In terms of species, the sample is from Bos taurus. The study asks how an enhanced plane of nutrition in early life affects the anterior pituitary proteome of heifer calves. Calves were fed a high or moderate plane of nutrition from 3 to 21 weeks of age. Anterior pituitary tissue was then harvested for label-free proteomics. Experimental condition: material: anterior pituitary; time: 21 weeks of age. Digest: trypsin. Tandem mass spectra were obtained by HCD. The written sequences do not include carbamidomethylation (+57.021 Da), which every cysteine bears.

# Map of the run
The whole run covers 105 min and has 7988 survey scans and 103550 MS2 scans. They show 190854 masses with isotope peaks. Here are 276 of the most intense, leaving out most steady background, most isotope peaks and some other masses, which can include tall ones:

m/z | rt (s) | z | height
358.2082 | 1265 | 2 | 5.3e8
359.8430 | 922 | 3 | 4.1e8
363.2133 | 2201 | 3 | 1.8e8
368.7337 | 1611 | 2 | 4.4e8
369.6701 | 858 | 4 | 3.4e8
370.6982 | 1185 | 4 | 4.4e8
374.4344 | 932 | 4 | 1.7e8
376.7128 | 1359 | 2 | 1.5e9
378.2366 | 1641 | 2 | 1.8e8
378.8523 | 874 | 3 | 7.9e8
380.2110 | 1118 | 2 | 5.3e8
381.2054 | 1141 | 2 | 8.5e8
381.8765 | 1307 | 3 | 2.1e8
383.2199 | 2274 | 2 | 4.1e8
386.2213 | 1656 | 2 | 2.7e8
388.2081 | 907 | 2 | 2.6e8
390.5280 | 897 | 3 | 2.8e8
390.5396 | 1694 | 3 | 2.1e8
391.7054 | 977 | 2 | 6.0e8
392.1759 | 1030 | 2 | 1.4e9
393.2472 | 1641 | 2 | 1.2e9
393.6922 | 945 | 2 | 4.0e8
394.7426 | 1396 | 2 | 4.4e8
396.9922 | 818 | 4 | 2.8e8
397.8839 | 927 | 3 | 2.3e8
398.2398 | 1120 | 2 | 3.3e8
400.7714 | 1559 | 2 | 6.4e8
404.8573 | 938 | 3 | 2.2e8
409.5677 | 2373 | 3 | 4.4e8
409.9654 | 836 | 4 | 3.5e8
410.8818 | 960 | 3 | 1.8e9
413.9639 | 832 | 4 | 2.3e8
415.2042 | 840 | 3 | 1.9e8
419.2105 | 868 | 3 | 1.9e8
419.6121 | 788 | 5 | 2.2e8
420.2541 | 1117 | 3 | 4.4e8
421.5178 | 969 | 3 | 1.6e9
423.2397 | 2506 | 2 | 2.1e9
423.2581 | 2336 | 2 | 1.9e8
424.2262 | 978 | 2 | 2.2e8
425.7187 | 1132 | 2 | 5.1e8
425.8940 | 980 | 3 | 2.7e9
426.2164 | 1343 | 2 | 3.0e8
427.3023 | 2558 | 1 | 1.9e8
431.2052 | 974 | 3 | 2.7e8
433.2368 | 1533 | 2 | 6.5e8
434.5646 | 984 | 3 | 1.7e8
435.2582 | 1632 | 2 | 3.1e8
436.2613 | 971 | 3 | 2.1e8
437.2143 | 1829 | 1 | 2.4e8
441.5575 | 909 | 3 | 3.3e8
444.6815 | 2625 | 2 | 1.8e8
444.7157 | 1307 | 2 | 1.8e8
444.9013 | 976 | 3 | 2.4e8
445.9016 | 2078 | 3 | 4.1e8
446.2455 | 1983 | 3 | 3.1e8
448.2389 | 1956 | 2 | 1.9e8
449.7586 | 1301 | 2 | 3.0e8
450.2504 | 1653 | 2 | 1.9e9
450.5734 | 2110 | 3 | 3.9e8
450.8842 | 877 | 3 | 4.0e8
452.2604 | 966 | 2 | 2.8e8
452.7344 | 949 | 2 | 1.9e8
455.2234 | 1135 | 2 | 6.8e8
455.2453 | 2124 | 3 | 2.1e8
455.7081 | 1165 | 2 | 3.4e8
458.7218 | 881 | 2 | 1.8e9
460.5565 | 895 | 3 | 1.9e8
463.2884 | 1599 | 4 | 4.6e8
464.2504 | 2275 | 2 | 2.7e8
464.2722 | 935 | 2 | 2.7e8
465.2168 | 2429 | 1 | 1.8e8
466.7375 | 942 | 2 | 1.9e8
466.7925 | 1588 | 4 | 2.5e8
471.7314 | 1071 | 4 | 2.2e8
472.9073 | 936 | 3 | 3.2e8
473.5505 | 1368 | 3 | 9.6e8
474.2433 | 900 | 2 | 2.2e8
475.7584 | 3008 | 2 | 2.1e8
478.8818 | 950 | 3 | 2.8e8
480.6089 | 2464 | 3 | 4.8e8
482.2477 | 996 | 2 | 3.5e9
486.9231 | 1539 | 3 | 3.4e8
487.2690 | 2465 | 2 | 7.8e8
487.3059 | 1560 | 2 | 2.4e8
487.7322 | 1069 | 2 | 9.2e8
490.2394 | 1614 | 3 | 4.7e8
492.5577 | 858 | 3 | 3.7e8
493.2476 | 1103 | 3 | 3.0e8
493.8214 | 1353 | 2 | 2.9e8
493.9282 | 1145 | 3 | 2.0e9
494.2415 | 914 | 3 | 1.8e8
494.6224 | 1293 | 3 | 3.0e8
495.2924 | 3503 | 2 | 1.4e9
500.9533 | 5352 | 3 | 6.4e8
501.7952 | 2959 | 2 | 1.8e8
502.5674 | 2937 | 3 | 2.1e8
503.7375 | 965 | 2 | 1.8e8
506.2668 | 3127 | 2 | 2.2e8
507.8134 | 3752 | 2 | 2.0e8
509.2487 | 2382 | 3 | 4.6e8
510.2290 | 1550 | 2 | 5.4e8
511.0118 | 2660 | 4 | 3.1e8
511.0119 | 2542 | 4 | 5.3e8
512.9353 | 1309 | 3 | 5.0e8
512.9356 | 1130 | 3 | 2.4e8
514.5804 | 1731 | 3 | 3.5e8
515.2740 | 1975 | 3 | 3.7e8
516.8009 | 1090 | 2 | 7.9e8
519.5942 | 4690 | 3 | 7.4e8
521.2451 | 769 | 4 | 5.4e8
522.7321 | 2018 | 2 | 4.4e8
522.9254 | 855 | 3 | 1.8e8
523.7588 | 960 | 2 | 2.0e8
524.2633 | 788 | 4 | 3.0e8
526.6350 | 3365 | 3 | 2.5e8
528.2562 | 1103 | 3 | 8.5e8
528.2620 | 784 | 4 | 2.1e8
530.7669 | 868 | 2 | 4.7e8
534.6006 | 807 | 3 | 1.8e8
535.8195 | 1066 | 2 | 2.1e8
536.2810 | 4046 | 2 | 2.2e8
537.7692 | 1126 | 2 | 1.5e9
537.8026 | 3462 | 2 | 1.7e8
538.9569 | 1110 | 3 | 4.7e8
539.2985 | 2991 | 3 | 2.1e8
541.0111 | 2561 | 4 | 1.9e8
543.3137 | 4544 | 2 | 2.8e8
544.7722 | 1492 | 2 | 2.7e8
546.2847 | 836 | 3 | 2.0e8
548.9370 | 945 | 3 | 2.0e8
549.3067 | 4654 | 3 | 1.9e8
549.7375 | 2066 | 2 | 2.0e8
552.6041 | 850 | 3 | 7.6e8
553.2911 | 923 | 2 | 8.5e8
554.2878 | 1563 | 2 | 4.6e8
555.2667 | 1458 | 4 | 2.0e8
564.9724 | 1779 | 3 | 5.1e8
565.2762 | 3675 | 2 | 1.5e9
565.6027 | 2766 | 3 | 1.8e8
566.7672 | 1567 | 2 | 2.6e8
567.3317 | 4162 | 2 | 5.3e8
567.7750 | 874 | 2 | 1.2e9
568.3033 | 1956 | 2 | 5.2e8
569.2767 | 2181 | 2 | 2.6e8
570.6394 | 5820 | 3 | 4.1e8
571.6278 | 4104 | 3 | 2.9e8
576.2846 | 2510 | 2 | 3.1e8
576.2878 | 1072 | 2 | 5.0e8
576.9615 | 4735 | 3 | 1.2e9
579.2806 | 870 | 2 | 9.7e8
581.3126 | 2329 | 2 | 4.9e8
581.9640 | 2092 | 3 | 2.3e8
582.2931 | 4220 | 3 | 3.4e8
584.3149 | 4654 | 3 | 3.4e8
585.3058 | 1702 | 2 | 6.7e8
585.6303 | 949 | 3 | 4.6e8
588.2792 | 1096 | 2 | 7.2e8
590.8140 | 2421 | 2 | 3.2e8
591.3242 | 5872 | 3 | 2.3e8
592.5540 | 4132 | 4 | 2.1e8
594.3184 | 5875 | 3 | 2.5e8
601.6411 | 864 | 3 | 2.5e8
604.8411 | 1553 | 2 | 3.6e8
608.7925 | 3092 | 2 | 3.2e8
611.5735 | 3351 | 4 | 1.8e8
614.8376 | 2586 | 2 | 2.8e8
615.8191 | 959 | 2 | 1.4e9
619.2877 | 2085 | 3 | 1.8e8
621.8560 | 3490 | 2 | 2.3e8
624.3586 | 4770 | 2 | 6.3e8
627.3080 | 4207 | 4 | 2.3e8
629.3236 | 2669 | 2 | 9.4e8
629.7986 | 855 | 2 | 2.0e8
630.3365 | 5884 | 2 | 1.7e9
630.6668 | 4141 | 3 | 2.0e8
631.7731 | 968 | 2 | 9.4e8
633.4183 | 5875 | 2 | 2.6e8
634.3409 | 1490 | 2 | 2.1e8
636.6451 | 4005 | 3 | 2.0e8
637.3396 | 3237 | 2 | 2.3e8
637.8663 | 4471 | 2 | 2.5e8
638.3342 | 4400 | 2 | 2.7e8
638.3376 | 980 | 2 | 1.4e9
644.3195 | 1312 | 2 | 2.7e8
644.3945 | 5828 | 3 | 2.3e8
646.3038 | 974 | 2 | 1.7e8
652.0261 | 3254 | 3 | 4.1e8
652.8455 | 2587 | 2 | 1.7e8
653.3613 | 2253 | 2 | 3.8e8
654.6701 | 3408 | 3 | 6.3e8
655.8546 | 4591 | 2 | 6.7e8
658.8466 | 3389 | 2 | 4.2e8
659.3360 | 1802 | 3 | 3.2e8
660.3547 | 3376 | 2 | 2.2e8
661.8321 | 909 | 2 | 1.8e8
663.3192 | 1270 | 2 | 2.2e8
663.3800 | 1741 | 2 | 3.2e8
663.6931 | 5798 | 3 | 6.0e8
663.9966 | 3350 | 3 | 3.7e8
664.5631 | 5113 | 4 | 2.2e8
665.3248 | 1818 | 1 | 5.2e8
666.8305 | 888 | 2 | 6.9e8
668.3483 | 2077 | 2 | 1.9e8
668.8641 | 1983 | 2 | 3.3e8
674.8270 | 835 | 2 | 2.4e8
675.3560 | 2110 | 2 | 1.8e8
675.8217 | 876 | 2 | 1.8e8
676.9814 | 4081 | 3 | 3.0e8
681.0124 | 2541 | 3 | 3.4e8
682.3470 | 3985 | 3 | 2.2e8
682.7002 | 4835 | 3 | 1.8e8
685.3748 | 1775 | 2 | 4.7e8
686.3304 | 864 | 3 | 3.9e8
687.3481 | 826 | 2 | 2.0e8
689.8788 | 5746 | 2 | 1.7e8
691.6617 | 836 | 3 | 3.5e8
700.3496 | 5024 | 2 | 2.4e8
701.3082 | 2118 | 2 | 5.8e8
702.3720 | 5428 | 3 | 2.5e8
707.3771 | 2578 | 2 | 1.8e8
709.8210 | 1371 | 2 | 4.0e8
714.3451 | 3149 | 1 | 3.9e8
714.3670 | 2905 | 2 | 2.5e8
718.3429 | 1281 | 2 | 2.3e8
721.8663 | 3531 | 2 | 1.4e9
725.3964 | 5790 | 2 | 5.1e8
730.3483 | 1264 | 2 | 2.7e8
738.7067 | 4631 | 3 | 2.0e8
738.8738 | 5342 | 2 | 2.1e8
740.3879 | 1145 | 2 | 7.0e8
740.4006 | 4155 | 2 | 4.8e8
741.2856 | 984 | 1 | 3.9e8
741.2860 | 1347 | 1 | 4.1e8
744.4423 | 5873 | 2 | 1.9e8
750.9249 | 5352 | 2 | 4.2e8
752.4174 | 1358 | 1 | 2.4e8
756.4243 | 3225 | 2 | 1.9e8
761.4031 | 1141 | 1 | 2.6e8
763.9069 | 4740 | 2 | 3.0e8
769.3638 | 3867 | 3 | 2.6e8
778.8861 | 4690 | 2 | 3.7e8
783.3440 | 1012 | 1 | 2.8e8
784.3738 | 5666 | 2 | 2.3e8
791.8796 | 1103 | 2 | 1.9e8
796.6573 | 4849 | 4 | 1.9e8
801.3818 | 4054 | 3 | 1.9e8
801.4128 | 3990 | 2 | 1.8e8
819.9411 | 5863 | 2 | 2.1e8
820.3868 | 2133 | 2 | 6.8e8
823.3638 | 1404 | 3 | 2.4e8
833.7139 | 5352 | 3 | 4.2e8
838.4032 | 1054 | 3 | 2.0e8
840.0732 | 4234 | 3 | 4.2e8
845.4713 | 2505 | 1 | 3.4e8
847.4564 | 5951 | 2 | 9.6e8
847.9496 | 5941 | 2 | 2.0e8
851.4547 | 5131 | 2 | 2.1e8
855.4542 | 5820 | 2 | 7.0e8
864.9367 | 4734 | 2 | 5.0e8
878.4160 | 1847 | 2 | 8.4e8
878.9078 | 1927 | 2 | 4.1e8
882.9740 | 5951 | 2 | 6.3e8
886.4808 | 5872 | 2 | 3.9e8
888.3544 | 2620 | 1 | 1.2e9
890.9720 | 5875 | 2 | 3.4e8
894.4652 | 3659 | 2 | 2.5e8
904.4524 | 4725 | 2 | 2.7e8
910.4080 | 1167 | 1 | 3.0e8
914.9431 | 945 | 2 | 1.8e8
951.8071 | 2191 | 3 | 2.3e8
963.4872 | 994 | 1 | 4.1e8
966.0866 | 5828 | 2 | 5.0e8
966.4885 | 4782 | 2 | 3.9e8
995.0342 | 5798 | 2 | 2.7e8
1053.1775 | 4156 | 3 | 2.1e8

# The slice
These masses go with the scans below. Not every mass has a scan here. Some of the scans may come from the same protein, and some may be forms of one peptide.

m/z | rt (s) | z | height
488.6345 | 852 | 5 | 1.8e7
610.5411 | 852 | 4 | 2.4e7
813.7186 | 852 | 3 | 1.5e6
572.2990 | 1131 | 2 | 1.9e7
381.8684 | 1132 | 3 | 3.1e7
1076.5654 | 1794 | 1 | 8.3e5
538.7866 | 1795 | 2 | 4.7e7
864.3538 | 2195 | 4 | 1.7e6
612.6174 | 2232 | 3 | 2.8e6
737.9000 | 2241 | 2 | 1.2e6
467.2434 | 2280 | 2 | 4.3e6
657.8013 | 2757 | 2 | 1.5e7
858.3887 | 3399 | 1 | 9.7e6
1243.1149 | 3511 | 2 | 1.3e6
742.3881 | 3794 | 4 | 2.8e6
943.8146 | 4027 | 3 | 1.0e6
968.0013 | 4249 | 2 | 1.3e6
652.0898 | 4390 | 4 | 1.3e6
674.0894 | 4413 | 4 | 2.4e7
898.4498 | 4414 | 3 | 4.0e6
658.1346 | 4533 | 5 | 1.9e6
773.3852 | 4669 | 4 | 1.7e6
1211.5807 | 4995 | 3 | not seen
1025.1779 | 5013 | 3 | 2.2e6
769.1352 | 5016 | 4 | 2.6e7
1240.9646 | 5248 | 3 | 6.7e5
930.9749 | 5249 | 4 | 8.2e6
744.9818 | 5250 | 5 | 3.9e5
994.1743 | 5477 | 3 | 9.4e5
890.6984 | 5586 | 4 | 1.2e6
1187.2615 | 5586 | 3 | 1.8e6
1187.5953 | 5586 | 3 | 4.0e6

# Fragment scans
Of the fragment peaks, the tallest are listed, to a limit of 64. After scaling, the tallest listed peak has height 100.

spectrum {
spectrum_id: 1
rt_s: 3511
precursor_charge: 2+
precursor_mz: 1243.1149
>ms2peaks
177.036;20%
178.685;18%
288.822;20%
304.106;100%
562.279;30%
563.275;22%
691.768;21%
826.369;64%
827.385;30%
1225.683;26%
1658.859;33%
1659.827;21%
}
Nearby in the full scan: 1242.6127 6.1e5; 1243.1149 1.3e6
Best match: VYYREDLSPSVTQLAAECVQR picked at isotope +1
Probability correct: 0.60
Other contenders: anything else (confidence 0.40)
Source protein: Nidogen-1 (NID1, A6QNS6), if the peptide is right
Interpreted peaks:
y4 562.28
b6 826.37
y15 1658.86

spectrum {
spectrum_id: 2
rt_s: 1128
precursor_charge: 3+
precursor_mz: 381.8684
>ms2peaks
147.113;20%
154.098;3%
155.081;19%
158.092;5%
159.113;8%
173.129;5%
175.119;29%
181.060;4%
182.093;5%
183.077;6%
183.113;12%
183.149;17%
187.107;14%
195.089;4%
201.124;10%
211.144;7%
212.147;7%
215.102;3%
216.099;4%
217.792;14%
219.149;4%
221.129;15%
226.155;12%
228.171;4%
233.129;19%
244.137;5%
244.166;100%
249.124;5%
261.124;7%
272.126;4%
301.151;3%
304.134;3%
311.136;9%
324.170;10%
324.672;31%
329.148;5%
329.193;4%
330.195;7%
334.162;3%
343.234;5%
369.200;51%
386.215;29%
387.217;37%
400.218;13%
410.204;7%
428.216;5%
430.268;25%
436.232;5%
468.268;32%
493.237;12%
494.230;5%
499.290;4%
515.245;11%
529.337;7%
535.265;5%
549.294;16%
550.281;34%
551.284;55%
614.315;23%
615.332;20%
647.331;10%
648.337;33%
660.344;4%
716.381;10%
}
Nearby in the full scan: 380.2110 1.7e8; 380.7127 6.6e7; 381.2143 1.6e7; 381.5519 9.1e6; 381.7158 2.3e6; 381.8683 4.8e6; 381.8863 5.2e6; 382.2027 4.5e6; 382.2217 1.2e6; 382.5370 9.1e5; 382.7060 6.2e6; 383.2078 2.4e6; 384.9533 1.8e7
Best match: QAEVTFVGHR
Probability correct: 0.99
Source protein: Nidogen-1 (NID1, A6QNS6)
Interpreted peaks:
y1-NH3 158.09
y1 175.12
b2-H2O 182.09
b2-NH3 183.08
a3 301.15
b3-H2O 311.14
b3 329.15
y3 369.20
a4 400.22
b4-H2O 410.20
b4 428.22
y4 468.27
y5 615.33
y6 716.38

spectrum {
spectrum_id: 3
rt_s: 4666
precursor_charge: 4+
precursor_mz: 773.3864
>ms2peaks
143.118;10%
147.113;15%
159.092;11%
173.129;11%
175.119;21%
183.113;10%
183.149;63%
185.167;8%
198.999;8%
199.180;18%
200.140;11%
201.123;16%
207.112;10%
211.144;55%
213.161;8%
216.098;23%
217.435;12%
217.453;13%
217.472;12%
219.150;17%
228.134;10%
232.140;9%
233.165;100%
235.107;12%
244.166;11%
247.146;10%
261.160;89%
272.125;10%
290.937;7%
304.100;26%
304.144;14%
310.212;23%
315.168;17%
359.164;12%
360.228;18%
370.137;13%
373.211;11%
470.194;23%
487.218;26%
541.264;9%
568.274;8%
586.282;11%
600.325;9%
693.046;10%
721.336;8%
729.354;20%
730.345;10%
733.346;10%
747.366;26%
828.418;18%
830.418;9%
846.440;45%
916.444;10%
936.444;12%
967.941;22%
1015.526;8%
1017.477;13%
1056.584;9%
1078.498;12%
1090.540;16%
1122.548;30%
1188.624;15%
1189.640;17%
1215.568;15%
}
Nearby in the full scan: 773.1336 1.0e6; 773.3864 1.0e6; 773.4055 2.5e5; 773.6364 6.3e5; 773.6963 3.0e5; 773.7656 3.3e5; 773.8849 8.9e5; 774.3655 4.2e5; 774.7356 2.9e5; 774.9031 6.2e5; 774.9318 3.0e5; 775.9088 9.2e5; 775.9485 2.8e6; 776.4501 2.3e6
Best match: IFVGDSQVPIVFENTDLHSYVVM[Oxidation]NHGR picked at isotope +1
Probability correct: 0.90
Source protein: Nidogen-1 (NID1, A6QNS6)
Interpreted peaks:
y1 175.12
y2 232.14
a2 233.17
b2 261.16
int(VGD) 272.13
int(VPI) 310.21
int(SQV) 315.17
b3 360.23
y6 729.35
b7-NH3 730.35
b7 747.37
y7 828.42
b8 846.44
y16²⁺ 967.94
y17²⁺ 1017.48
b10 1056.58
y9 1078.50
y19²⁺ 1122.55
y10 1215.57

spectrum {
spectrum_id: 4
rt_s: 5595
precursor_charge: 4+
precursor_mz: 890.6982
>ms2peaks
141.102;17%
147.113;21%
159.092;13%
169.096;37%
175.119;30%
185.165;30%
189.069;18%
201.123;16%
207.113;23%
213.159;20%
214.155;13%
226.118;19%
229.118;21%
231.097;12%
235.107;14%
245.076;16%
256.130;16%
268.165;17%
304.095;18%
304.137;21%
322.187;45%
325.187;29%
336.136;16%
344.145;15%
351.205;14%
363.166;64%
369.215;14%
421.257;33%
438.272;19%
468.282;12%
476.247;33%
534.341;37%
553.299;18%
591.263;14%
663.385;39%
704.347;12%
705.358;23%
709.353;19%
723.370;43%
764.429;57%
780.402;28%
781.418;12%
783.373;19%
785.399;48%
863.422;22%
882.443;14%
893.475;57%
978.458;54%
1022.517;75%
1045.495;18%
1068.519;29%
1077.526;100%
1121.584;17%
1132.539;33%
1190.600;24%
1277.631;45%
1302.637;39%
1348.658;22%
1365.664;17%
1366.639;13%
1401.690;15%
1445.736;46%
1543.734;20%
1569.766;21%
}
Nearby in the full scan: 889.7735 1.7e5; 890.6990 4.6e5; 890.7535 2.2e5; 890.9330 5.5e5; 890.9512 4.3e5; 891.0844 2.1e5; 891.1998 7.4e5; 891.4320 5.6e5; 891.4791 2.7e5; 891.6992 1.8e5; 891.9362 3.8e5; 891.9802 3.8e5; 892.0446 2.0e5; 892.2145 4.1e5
Best match: SFQLPGERFPQQQPQVIDVDEVEETEIVFR
Probability correct: 0.90
Source protein: Nidogen-1 (NID1, A6QNS6)
Interpreted peaks:
y1 175.12
a2 207.11
b2 235.11
int(LPG) 268.17
y2 322.19
int(PQV) 325.19
int(VDE) 344.15
b3 363.17
y3 421.26
int(PQVI) 438.27
b4 476.25
y4 534.34
int(PQVID) 553.30
y5 663.39
y6 764.43
y7 893.48
y8 1022.52
y9 1121.58
y11 1365.66
Probably co-isolated: VLPAVGISYVVYENMK, 2+, precursor 891.47. Ions: y1 147.11, b2 213.16, y6 783.37, y7 882.44, y9 1132.54, y11 1302.64

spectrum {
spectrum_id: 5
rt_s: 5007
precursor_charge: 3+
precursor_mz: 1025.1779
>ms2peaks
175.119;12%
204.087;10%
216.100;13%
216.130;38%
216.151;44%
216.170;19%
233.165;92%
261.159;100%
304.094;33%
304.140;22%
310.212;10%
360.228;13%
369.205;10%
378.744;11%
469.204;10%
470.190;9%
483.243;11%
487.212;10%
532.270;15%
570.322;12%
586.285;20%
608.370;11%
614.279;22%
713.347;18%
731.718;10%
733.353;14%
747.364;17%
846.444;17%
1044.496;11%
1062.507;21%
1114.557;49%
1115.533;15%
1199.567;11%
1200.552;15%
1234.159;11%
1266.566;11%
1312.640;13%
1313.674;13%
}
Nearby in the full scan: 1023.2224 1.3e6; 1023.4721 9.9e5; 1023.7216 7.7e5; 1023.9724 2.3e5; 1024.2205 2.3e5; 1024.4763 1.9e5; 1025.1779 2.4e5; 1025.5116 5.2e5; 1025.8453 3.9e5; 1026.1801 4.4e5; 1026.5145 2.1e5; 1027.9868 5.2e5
Best match: IFVGDSQVPIVFENTDLHSYVVMNHGR
Probability correct: 0.99
Source protein: Nidogen-1 (NID1, A6QNS6)
Interpreted peaks:
y1 175.12
a2 233.17
b2 261.16
int(VPI) 310.21
b3 360.23
y3 369.21
y4 483.24
b5 532.27
y5 614.28
y6 713.35
b7 747.36
b8 846.44
y9-H2O 1044.50
y9 1062.51
y19²⁺ 1114.56
y10 1199.57
y11 1312.64

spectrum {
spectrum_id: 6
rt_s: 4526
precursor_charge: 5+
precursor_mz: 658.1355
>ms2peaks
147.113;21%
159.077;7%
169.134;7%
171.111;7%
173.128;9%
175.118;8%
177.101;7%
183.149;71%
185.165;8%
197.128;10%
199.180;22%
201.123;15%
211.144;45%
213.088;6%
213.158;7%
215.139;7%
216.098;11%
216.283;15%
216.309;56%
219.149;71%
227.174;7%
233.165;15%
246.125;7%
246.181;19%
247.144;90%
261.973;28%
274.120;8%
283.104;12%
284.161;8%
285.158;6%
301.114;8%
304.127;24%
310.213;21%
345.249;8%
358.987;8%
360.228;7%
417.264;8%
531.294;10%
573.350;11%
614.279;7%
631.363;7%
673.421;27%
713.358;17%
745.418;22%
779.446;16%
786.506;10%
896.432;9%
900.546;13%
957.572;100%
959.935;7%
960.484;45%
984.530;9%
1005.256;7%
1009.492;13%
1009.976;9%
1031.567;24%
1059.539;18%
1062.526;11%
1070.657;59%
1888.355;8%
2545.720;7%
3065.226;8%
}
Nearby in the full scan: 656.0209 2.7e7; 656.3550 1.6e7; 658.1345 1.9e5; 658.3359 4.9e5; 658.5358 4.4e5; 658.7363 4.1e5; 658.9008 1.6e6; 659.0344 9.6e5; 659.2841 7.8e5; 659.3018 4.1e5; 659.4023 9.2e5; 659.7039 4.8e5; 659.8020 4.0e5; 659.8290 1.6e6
Relative to scan 5, the neutral mass is about 213.13 Da heavier. The peaks in common include that scan's y1, y5, y6 and y9. Moved by the same mass: scan 5's b3 to 573.35 (b5 here), b7 to 960.48 (b9 here).
Best match: GRIFVGDSQVPIVFENTDLHSYVVMNHGR
Probability correct: 0.90
Source protein: Nidogen-1 (NID1, A6QNS6)
Interpreted peaks:
y1 175.12
b5 573.35
y5 614.28
y6 713.36
y16²⁺ 959.94
b9 960.48
y17²⁺ 1009.49
b10 1059.54
y9 1062.53
Probably co-isolated: VFIGNLNTLVVK, 2+, precursor 658.90. Ions: y1 147.11, y2 246.18, b2 247.14, y3 345.25, b3 360.23, b5 531.29, y6 673.42, y7 786.51, y8 900.55, y9 957.57, y10 1070.66

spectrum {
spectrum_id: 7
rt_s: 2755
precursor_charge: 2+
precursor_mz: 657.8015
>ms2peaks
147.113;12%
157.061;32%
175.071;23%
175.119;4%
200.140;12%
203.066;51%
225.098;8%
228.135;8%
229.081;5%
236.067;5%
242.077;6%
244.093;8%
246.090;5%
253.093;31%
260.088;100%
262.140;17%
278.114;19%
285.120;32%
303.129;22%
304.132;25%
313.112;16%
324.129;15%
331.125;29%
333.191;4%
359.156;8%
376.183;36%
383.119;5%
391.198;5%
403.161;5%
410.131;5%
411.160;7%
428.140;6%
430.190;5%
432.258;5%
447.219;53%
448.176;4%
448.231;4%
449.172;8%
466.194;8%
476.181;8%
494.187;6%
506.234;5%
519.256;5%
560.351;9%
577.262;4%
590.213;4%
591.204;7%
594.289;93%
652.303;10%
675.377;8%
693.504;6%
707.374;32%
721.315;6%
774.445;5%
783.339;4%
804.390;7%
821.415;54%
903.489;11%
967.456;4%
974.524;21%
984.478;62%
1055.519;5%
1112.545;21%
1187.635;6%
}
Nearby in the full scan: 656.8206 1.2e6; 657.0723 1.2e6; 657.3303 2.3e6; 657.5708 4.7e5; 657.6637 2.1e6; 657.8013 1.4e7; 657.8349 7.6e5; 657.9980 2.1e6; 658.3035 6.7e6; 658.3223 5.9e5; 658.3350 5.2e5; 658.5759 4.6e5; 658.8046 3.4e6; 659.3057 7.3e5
Best match: SDGAYNIFANDK
Probability correct: 0.99
Source protein: Nidogen-1 (NID1, A6QNS6)
Interpreted peaks:
y1 147.11
a2 175.07
int(NI-CO) 200.14
b2 203.07
int(NI) 228.14
b3-H2O 242.08
int(DGA) 244.09
b3 260.09
y2 262.14
int(YN) 278.11
a4 303.13
b4-H2O 313.11
b4 331.13
y3-NH3 359.16
y3 376.18
int(YNI) 391.20
y4-NH3 430.19
y4 447.22
a5 466.19
b5-H2O 476.18
b5 494.19
y9-H2O²⁺ 519.26
y5-NH3 577.26
b6-NH3 591.20
y5 594.29
y6 707.37
b7 721.32
y7-NH3 804.39
y7 821.42
y8-NH3 967.46
y8 984.48
y9 1055.52
y10 1112.55
Probably co-isolated: DHASIQMNVAEVDKVTGR, 3+, precursor 657.33. Ions: y1 175.12, b2 253.09, b3 324.13, y3 333.19, b4 411.16, y4 432.26, y5 560.35, b6 652.30, y6 675.38, y7 774.45, y8 903.49, y9 974.52, y11 1187.64

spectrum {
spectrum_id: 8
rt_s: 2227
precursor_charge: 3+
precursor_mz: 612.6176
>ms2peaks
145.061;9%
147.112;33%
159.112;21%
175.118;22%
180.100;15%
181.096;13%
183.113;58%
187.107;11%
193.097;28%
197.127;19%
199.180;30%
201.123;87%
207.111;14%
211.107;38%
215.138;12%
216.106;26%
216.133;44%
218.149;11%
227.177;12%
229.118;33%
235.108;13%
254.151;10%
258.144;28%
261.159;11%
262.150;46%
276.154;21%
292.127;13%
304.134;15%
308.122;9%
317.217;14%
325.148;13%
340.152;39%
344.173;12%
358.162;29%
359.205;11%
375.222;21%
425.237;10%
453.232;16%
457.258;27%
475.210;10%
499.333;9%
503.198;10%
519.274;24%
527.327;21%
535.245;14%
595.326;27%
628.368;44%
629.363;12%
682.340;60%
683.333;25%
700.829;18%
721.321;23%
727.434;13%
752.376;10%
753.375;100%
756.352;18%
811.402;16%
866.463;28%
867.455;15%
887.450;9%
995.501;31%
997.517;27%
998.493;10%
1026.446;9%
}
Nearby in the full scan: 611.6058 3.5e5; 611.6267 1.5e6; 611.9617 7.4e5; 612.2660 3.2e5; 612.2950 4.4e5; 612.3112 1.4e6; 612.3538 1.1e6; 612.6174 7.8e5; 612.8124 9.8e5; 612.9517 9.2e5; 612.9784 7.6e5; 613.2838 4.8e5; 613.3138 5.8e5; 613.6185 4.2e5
Best match: SGYQGDGFHCVPGVVEK
Probability correct: 0.99
Source protein: Nidogen-1 (NID1, A6QNS6)
Interpreted peaks:
b2 145.06
y1 147.11
y2-H2O 258.14
y2 276.15
b3 308.12
y3 375.22
y4-NH3 457.26
y6 628.37
y13²⁺ 700.83
y7 727.43
y14-NH3²⁺ 756.35
y8 887.45

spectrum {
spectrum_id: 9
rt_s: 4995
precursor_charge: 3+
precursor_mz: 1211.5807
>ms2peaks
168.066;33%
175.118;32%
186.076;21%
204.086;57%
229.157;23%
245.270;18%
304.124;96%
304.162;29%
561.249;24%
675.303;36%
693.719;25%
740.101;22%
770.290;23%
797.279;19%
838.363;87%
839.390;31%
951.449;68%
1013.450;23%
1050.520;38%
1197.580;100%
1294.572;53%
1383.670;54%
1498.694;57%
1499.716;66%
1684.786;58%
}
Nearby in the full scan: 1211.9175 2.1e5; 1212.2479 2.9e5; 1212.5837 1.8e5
Best match: ECLHDDSRPALPSTQQLSVDSVFVLYNQEER
Probability correct: 0.90
Source protein: Nidogen-1 (NID1, A6QNS6)
Interpreted peaks:
y1 175.12
y2 304.16
y4 561.25
y5 675.30
b6 770.29
y6 838.36
y7 951.45
y8 1050.52
y9 1197.58
b11 1294.57
y11 1383.67
y12 1498.69
y14 1684.79

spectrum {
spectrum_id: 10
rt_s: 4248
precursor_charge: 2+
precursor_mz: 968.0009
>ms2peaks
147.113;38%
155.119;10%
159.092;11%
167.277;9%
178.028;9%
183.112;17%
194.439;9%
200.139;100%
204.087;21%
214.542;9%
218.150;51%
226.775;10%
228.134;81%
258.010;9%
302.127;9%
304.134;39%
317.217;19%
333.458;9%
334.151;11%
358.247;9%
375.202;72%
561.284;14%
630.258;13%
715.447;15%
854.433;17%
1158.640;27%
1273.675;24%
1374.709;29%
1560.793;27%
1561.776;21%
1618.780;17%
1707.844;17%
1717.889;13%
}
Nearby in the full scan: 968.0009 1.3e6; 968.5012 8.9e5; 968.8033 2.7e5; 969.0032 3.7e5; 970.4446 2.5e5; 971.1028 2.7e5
Best match: NIFWTDSQLDRIEVAK
Probability correct: 0.99
Source protein: Nidogen-1 (NID1, A6QNS6)
Interpreted peaks:
y1 147.11
immonium W 159.09
a2 200.14
y2 218.15
b2 228.13
y3 317.22
int(FW) 334.15
b3 375.20
b4 561.28
y6 715.45
y14²⁺ 854.43
y10 1158.64
y11 1273.68
y12 1374.71
y13 1560.79
b13 1618.78
y14 1707.84

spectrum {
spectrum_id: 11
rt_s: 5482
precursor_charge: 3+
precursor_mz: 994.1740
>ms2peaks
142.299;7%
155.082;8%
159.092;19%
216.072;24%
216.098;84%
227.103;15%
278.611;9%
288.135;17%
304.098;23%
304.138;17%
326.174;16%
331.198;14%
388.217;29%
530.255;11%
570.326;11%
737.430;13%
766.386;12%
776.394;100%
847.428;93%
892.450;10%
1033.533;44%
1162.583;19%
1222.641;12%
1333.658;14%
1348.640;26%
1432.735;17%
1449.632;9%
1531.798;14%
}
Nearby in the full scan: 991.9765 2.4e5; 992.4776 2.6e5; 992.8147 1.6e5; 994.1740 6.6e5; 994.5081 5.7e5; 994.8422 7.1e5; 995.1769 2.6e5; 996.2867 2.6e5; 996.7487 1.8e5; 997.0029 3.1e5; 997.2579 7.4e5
Best match: GFPEVSFKPSSAVVVTWESVAPYQGPSK
Probability correct: 0.90
Source protein: Nidogen-1 (NID1, A6QNS6)
Interpreted peaks:
int(GP) 155.08
immonium W 159.09
int(PE) 227.10
int(TW) 288.14
y3 331.20
y4 388.22
b5 530.26
y14-NH3²⁺ 766.39
y7 776.39
y8 847.43
b8 892.45
y10 1033.53
y11 1162.58
b13 1333.66
y12 1348.64
b14 1432.74
b15 1531.80

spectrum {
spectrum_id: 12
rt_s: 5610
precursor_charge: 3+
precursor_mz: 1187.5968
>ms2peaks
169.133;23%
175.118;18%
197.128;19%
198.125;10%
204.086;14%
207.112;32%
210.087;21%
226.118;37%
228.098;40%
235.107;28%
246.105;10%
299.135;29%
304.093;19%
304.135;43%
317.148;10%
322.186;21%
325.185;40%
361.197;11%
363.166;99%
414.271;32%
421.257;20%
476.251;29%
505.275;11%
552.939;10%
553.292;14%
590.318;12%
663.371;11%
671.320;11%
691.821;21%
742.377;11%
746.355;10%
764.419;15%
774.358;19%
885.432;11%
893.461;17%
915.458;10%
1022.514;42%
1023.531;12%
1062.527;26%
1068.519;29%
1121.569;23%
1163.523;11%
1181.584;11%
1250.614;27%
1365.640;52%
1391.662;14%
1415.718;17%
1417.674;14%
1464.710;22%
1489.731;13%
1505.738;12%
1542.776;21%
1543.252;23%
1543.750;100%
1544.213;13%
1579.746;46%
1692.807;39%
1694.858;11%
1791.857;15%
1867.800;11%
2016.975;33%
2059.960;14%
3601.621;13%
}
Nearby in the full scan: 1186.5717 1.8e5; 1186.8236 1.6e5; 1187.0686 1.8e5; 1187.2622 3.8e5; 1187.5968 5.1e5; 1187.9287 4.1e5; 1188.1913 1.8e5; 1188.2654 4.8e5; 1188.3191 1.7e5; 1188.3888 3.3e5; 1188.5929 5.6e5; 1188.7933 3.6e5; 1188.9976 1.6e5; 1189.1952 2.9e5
Best match: SFQLPGERFPQQQPQVIDVDEVEETEIVFR picked at isotope +1
Probability correct: 0.98
Source protein: Nidogen-1 (NID1, A6QNS6)
Interpreted peaks:
y1 175.12
a2 207.11
int(PQ) 226.12
b2 235.11
y2 322.19
int(PQV) 325.19
b3 363.17
y3 421.26
b4 476.25
int(PQVID) 553.29
y5 663.37
y6 764.42
y7 893.46
b8 915.46
y8 1022.51
b9 1062.53
y9 1121.57
parent-NH3³⁺ 1181.58
y10 1250.61
y11 1365.64
b12 1415.72
y12 1464.71
y26²⁺ 1542.78
b13 1543.75
y13 1579.75
y14 1692.81
y15 1791.86
y17 2016.98

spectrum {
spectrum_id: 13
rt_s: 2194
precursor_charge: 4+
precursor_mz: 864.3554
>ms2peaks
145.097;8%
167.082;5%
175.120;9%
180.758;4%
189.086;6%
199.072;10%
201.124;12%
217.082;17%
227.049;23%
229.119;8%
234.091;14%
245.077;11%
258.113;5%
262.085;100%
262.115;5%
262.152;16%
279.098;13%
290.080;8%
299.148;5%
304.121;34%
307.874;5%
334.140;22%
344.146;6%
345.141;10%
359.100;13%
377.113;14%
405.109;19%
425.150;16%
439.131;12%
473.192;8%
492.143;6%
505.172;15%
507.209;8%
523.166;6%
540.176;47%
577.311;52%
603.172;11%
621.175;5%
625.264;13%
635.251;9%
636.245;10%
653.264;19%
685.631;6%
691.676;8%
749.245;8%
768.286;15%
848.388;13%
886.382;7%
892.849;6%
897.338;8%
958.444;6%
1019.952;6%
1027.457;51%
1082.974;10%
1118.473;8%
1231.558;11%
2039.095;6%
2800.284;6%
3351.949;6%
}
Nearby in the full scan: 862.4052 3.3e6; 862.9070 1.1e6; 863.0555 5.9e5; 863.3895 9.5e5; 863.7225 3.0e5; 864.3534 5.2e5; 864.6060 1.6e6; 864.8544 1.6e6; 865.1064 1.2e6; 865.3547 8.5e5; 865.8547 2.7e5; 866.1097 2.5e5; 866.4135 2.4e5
Best match: TCYDIDECSEQPSVCGNHAICNNHP[Oxidation]GTFR
Probability correct: 0.20
Other contenders: TCYDIDECSEQPSVCGNHAICNNH[Oxidation]PGTFR (confidence 0.15); anything else (confidence 0.65)
Source protein: Nidogen-1 (NID1, A6QNS6), if the peptide is right
Interpreted peaks (first sequence):
y1 175.12
a2 234.09
b2 262.09
int(DID) 344.15
int(SEQ) 345.14
int(ECS-H2O) 359.10
int(ECS) 377.11
int(DEC) 405.11
b3 425.15
int(CYD) 439.13
int(DECS) 492.14
int(CSEQ) 505.17
int(YDID) 507.21
b4 540.18
a5 625.26
b5-H2O 635.25
b5 653.26
b6 768.29
b7 897.34
y8 958.44
y18²⁺ 1027.46
y19-NH3²⁺ 1082.97
y9 1118.47
y10 1231.56

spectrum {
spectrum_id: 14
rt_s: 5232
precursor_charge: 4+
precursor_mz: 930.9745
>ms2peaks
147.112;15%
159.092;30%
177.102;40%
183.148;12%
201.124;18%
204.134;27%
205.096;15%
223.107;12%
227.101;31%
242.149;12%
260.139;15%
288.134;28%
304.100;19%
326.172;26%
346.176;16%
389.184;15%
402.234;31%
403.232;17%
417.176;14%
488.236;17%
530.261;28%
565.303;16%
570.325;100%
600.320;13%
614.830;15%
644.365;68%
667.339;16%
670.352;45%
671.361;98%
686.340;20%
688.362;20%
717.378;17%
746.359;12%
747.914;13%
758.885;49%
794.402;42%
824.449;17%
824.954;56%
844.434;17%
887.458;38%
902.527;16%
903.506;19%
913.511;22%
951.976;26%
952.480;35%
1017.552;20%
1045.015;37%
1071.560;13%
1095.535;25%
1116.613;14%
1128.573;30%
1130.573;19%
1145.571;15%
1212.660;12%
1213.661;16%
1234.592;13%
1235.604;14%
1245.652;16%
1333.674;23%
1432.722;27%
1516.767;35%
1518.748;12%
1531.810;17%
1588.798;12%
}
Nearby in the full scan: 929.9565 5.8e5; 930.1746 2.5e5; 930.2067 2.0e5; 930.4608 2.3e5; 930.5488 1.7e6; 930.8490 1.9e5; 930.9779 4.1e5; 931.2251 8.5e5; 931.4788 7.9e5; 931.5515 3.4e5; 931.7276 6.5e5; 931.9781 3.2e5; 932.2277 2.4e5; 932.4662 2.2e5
Relative to scan 11, the neutral mass is about 740.37 Da heavier. Recurring here: that scan's b5, b13, b14 and b15. Moved by the same mass: scan 11's y3 to 1071.56 (y10 here), y4 to 1128.57 (y11 here), y7 to 1516.77 (y14 here).
Best match: GFPEVSFKPSSAVVVTWESVAPYQGPSKDPTLEGK
Probability correct: 0.90
Source protein: Nidogen-1 (NID1, A6QNS6)
Interpreted peaks:
y1 147.11
immonium W 159.09
a2 177.10
int(VT) 201.12
y2 204.13
b2 205.10
int(PE) 227.10
int(TW-CO) 260.14
int(TW) 288.13
int(PEV) 326.17
int(PYQ) 389.18
int(TWE) 417.18
b5 530.26
y6 644.37
b13²⁺ 667.34
int(PEVSFK) 688.36
b7-H2O 746.36
y14²⁺ 758.89
y15²⁺ 794.40
y17²⁺ 887.46
y18²⁺ 951.98
y18²⁺ 13C 952.48
y19²⁺ 1045.02
y10 1071.56
y20²⁺ 1095.54
y11 1128.57
b11-H2O 1145.57
b12 1234.59
y23-NH3²⁺ 1235.60
b13 1333.67
b14 1432.72
y14 1516.77
b15 1531.81

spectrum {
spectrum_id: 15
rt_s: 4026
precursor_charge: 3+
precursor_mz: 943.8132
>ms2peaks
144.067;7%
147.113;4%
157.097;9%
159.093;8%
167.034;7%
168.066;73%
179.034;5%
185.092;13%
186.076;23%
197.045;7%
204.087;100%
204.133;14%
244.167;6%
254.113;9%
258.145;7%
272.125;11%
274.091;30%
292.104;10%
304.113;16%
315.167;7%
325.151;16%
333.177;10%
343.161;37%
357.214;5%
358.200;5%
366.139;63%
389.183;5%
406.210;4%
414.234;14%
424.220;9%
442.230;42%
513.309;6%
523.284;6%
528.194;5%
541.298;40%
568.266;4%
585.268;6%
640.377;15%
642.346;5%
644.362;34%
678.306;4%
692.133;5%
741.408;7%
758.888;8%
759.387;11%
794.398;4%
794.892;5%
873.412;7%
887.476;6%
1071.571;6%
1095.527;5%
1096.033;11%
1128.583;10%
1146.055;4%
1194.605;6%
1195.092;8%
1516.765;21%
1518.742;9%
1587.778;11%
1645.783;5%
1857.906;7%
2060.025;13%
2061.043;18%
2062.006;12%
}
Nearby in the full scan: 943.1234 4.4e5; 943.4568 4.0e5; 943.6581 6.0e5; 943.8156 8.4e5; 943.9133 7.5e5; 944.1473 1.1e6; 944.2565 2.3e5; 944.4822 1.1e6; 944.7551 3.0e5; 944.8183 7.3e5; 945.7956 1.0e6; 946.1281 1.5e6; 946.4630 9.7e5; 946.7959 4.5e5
Compared with scan 14, the neutral mass is about 891.45 Da lighter. Recurring here: scan 14's y2, y6, y10, y11, y14, y14²⁺, y15²⁺ and y20²⁺. Moved by the same mass: that scan's b13 to 442.23 (b5 here).
Best match: PSSAVVVTWESVAPYQGPSKDPTLEGK
Probability correct: 0.99
Source protein: Nidogen-1 (NID1, A6QNS6)
Interpreted peaks:
y1 147.11
a2 157.10
immonium W 159.09
b2 185.09
y2 204.13
b3-H2O 254.11
int(SAV) 258.15
b3 272.13
y3-H2O 315.17
b4-H2O 325.15
y3 333.18
b4 343.16
int(SAVV) 357.21
int(PYQ) 389.18
a5 414.23
b5-H2O 424.22
b5 442.23
b6-H2O 523.28
b6 541.30
y6 644.36
b8 741.41
y14²⁺ 758.89
y7 759.39
y15²⁺ 794.40
y8 887.48
y10 1071.57
y20²⁺ 1095.53
y20²⁺ 13C 1096.03
y11 1128.58
y22²⁺ 1194.61
y14 1516.77

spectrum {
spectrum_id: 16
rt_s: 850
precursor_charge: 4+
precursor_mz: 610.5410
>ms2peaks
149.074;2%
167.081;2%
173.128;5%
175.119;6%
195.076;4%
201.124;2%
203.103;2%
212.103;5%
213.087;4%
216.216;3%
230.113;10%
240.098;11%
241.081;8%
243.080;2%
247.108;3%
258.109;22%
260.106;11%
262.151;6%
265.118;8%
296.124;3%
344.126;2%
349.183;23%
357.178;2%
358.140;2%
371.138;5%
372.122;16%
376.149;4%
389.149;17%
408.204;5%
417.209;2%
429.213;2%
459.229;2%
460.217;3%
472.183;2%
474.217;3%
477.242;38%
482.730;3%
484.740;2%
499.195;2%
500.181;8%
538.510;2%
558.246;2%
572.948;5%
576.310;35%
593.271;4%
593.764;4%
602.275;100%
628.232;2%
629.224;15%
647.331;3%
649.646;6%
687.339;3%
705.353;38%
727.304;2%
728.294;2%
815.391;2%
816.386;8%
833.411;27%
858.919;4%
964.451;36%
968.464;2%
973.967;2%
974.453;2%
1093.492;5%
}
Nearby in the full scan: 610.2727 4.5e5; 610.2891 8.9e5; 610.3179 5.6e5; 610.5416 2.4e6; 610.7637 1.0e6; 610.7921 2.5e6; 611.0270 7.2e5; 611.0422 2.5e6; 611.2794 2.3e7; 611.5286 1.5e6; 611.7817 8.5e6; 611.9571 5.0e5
Best match: EYTVTEPERHGTAPSHAHTYR
Probability correct: 0.90
Source protein: Nidogen-1 (NID1, A6QNS6)
Interpreted peaks:
y1 175.12
a2 265.12
b3-H2O 376.15
y8²⁺ 484.74
y15³⁺ 572.95
y5 647.33
y17³⁺ 649.65
y15²⁺ 858.92
y8 968.46
y17²⁺ 973.97

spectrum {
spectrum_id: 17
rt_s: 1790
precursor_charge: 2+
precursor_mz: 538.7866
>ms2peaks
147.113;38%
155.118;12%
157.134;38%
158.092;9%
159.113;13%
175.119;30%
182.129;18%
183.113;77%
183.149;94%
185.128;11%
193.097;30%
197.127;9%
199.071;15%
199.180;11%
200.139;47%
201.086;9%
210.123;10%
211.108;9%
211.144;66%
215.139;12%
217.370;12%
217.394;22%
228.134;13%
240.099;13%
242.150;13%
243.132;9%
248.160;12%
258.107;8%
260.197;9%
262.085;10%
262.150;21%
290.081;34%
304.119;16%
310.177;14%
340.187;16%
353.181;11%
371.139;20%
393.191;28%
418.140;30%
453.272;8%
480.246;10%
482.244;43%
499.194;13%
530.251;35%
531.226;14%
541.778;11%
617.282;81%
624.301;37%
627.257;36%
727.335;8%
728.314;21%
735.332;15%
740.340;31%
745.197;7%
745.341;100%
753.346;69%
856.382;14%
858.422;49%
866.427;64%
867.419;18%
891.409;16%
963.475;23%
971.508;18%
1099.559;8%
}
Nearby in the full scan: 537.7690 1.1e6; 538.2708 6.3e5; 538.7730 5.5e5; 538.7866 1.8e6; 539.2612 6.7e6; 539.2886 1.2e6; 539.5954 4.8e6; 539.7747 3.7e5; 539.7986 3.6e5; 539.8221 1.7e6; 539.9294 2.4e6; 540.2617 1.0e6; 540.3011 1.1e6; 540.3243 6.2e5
Best match: LPLEGSTMTK
Probability correct: 0.99
Source protein: Nidogen-1 (NID1, A6QNS6)
Interpreted peaks:
y1 147.11
a2 183.15
b2 211.14
y2 248.16
int(PLE) 340.19
b4 453.27
y4 480.25
y9²⁺ 482.24
y6 624.30
y7-H2O 735.33
y7 753.35
y8 866.43
y9 963.48

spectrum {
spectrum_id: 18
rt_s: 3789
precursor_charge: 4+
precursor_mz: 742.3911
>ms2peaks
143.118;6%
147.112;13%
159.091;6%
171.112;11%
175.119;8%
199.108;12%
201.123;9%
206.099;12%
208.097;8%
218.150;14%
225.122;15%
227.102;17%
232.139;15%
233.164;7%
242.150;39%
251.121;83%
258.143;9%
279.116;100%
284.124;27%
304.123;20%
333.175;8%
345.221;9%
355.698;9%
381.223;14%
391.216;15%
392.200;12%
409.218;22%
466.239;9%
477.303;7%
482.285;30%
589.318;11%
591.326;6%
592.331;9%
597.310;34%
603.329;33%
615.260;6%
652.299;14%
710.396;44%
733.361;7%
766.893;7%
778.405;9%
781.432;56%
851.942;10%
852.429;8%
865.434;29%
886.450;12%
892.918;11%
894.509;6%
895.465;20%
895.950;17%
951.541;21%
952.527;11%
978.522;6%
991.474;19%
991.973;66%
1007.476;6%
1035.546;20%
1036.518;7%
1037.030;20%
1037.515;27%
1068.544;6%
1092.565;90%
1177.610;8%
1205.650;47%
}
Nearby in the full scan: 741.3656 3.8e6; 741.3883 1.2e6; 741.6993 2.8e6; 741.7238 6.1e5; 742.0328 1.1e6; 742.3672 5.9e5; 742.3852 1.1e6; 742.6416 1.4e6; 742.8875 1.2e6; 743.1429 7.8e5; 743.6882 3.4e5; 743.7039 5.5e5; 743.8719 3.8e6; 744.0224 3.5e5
Best match: ASLHGGEPATIVRQDLGSPEGIALDHLGR
Probability correct: 0.99
Source protein: Nidogen-1 (NID1, A6QNS6)
Interpreted peaks:
y1 175.12
y2 232.14
int(GIA) 242.15
int(LGS) 258.14
int(GEP) 284.12
y3 345.22
y6²⁺ 355.70
a4 381.22
y7²⁺ 391.22
b4 409.22
b5 466.24
y4 482.29
y11²⁺ 589.32
y5 597.31
b7 652.30
y6 710.40
b15²⁺ 766.89
y7 781.43
b17²⁺ 851.94
b18-H2O²⁺ 886.45
y8 894.51
b18²⁺ 895.47
y9 951.54
b21²⁺ 1037.03
y11 1177.61

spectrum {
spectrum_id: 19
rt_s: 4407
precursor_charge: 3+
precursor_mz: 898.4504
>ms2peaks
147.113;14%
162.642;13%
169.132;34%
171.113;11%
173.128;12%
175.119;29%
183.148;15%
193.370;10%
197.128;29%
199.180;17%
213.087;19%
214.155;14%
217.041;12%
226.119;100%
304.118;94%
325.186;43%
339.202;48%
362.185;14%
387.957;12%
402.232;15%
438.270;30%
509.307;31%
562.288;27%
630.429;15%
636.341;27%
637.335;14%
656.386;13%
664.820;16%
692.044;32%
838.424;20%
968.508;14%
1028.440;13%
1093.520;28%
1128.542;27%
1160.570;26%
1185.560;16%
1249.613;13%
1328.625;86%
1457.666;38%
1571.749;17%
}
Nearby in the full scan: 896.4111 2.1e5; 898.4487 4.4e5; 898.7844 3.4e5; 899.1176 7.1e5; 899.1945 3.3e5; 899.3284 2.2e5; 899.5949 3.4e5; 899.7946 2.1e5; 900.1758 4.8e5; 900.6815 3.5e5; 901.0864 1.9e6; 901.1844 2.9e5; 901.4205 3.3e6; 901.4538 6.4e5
Best match: VPQIAFGSSVHIEPYTELYHYSR
Probability correct: 0.90
Source protein: Nidogen-1 (NID1, A6QNS6)
Interpreted peaks:
a2 169.13
y1 175.12
b2 197.13
int(PQ) 226.12
b3 325.19
int(PQI) 339.20
b4 438.27
b5 509.31
y10²⁺ 664.82
y6 838.42
y19²⁺ 1128.54
y10 1328.63
y11 1457.67

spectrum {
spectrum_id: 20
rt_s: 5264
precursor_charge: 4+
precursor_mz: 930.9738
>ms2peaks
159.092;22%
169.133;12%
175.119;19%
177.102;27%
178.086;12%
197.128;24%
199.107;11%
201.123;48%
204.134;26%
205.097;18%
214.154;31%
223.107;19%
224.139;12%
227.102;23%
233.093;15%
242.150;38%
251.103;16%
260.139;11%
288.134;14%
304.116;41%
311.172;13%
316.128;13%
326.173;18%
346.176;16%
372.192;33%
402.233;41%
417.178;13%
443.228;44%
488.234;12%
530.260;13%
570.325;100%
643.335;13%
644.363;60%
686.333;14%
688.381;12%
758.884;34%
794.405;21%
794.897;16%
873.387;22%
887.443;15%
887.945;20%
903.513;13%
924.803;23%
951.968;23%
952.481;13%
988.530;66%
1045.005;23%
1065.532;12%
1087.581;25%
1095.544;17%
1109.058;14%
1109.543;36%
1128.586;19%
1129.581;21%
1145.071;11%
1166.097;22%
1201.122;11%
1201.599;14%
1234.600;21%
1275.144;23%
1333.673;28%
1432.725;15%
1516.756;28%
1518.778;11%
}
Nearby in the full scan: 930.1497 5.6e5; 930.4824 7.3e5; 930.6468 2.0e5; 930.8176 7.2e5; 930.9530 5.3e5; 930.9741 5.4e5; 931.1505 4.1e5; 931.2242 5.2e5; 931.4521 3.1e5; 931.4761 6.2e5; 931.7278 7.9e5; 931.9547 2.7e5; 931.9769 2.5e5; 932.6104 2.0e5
The same precursor as scan 14. Shared peaks include that scan's y11, y14, y14²⁺, y15²⁺, y17²⁺, y18²⁺, y19²⁺ and y20²⁺.
Best match: GFPEVSFKPSSAVVVTWESVAPYQGPSKDPTLEGK
Probability correct: 0.90
Source protein: Nidogen-1 (NID1, A6QNS6)
Interpreted peaks:
immonium W 159.09
a2 177.10
y2 204.13
b2 205.10
int(TWE) 417.18
b5 530.26
y6 644.36
y14²⁺ 758.88
y15²⁺ 794.41
y17²⁺ 887.44
y17²⁺ 13C 887.95
y18²⁺ 951.97
y19²⁺ 1045.01
y20²⁺ 1095.54
y11 1128.59
y11 13C 1129.58
y21²⁺ 1145.07
b12 1234.60
b13 1333.67
b14 1432.73
y14 1516.76

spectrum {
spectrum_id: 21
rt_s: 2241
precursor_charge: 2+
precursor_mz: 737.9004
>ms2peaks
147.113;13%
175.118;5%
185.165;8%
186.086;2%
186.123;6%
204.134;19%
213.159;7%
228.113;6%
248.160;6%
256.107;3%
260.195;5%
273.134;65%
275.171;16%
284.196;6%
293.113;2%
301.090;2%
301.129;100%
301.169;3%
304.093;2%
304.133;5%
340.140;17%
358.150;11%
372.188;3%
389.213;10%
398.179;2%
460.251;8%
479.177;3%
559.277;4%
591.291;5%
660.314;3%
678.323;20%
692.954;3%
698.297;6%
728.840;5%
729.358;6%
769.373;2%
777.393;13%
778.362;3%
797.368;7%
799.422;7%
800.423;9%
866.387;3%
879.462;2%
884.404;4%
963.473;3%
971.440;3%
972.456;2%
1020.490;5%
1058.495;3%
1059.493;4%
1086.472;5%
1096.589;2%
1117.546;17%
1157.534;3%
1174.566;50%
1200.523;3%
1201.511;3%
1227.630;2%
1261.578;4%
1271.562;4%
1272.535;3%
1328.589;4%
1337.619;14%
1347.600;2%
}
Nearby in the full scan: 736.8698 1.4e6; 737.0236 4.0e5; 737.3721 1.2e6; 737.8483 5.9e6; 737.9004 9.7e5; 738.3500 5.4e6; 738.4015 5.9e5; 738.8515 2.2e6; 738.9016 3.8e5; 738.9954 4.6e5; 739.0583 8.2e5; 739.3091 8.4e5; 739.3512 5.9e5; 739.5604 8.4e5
Compared with scan 17, the neutral mass is about 398.23 Da heavier. The peaks in common include scan 17's y1, y2 and y9.
Best match: IERLPLEGSTMTK
Probability correct: 0.90
Source protein: Nidogen-1 (NID1, A6QNS6)
Interpreted peaks:
y1 147.11
y2 248.16
y9 963.47
b10 1096.59
b11 1227.63

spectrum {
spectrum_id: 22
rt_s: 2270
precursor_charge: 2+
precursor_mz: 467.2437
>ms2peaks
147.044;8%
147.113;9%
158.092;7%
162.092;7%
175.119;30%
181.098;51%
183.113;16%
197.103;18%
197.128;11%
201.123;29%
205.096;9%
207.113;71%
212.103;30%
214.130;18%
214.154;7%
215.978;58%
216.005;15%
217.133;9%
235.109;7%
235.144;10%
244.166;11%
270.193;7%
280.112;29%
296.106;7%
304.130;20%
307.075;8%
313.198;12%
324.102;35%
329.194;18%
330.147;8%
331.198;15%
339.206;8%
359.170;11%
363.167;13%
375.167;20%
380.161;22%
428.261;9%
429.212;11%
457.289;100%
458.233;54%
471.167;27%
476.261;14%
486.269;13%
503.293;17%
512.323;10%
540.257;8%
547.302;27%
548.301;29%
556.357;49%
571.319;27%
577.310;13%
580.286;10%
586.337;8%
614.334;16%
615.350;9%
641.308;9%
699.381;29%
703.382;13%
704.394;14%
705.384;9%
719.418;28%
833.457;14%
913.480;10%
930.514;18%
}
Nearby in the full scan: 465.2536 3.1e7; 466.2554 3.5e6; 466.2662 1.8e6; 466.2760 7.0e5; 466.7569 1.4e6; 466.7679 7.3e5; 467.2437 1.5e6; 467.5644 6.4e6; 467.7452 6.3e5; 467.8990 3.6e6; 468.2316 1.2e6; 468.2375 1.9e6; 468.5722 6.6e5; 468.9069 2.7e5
Against scan 4, this peptide measures about 2626.29 Da lighter. The peaks in common include scan 4's b2, b3 and y1.
Best match: SFQLPGER
Probability correct: 0.95
Source protein: Nidogen-1 (NID1, A6QNS6)
Interpreted peaks:
y1-NH3 158.09
y1 175.12
a2 207.11
b2 235.11
b3 363.17
y4 458.23
y5 571.32
y6 699.38

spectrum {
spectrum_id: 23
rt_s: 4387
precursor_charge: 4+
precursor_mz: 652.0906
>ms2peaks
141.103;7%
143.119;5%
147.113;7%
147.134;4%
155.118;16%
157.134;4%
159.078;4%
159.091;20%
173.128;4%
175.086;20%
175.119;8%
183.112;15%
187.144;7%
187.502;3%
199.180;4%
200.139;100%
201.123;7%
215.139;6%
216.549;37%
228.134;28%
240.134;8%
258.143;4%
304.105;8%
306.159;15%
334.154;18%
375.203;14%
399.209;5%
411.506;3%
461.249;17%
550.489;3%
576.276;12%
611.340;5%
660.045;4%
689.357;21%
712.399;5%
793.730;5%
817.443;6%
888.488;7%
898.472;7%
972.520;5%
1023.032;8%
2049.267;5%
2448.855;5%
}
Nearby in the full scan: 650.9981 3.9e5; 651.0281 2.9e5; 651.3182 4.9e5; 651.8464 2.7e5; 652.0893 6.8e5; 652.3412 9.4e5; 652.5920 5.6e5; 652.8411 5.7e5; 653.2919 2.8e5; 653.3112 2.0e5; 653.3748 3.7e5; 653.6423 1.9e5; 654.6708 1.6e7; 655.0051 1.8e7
Compared with scan 10, this peptide measures about 670.35 Da heavier. The peaks in common include scan 10's b2 and b3. Moved by the same mass: scan 10's y1 to 817.44 (y7 here), y2 to 888.49 (y8 here).
Best match: NIFWTDSQLDRIEVAKLDGTQR
Probability correct: 0.90
Source protein: Nidogen-1 (NID1, A6QNS6)
Interpreted peaks:
int(GT) 159.08
immonium W 159.09
y1 175.12
a2 200.14
b2 228.13
int(FW-CO) 306.16
int(FW) 334.15
b3 375.20
y4 461.25
y5 576.28
y6 689.36
y7 817.44
y8 888.49
y17²⁺ 972.52
y18²⁺ 1023.03

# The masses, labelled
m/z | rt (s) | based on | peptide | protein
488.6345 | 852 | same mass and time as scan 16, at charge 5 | EYTVTEPERHGTAPSHAHTYR | NID1
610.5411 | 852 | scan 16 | EYTVTEPERHGTAPSHAHTYR | NID1
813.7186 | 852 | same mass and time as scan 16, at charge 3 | EYTVTEPERHGTAPSHAHTYR | NID1
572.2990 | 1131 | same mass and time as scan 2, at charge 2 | QAEVTFVGHR | NID1
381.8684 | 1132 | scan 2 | QAEVTFVGHR | NID1
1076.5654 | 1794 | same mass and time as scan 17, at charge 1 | LPLEGSTMTK | NID1
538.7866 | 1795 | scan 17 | LPLEGSTMTK | NID1
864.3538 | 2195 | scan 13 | TCYDIDECSEQPSVCGNHAICNNHP[Oxidation]GTFR (only a guess) | NID1, if the peptide is right
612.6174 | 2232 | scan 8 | SGYQGDGFHCVPGVVEK | NID1
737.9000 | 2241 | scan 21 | IERLPLEGSTMTK | NID1
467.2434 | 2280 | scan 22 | SFQLPGER | NID1
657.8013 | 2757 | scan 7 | SDGAYNIFANDK | NID1
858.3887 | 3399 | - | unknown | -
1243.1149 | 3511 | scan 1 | VYYREDLSPSVTQLAAECVQR picked at isotope +1 (uncertain) | NID1, if the peptide is right
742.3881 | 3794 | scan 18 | ASLHGGEPATIVRQDLGSPEGIALDHLGR | NID1
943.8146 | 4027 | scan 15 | PSSAVVVTWESVAPYQGPSKDPTLEGK | NID1
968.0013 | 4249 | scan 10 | NIFWTDSQLDRIEVAK | NID1
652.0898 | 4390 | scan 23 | NIFWTDSQLDRIEVAKLDGTQR | NID1
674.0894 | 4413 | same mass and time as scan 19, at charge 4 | VPQIAFGSSVHIEPYTELYHYSR | NID1
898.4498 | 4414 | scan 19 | VPQIAFGSSVHIEPYTELYHYSR | NID1
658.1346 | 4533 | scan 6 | GRIFVGDSQVPIVFENTDLHSYVVMNHGR | NID1
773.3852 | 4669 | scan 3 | IFVGDSQVPIVFENTDLHSYVVM[Oxidation]NHGR picked at isotope +1 | NID1
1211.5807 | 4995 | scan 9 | ECLHDDSRPALPSTQQLSVDSVFVLYNQEER | NID1
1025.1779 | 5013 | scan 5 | IFVGDSQVPIVFENTDLHSYVVMNHGR | NID1
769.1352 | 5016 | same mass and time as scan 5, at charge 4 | IFVGDSQVPIVFENTDLHSYVVMNHGR | NID1
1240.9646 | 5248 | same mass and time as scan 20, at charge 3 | GFPEVSFKPSSAVVVTWESVAPYQGPSKDPTLEGK | NID1
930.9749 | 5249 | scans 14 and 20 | GFPEVSFKPSSAVVVTWESVAPYQGPSKDPTLEGK | NID1
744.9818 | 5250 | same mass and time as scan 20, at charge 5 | GFPEVSFKPSSAVVVTWESVAPYQGPSKDPTLEGK | NID1
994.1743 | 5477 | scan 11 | GFPEVSFKPSSAVVVTWESVAPYQGPSK | NID1
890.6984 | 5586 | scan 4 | SFQLPGERFPQQQPQVIDVDEVEETEIVFR | NID1
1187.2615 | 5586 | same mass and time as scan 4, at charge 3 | SFQLPGERFPQQQPQVIDVDEVEETEIVFR | NID1
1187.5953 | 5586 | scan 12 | SFQLPGERFPQQQPQVIDVDEVEETEIVFR picked at isotope +1 | NID1

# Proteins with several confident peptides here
- Scans 2, 3, 4, 5, 6, 7, 8, 9, 10, 11, 12, 14, 15, 16, 17, 18, 19, 20, 21, 22 and 23: 18 peptides of Nidogen-1 (NID1, A6QNS6). These scans cover residues 141-175, 232-243, 349-378, 437-465, 516-525, 553-575, 585-605, 614-644, 827-843, 948-960 and 999-1049 of its 1241 residues. Scans 1 and 13 may belong here too.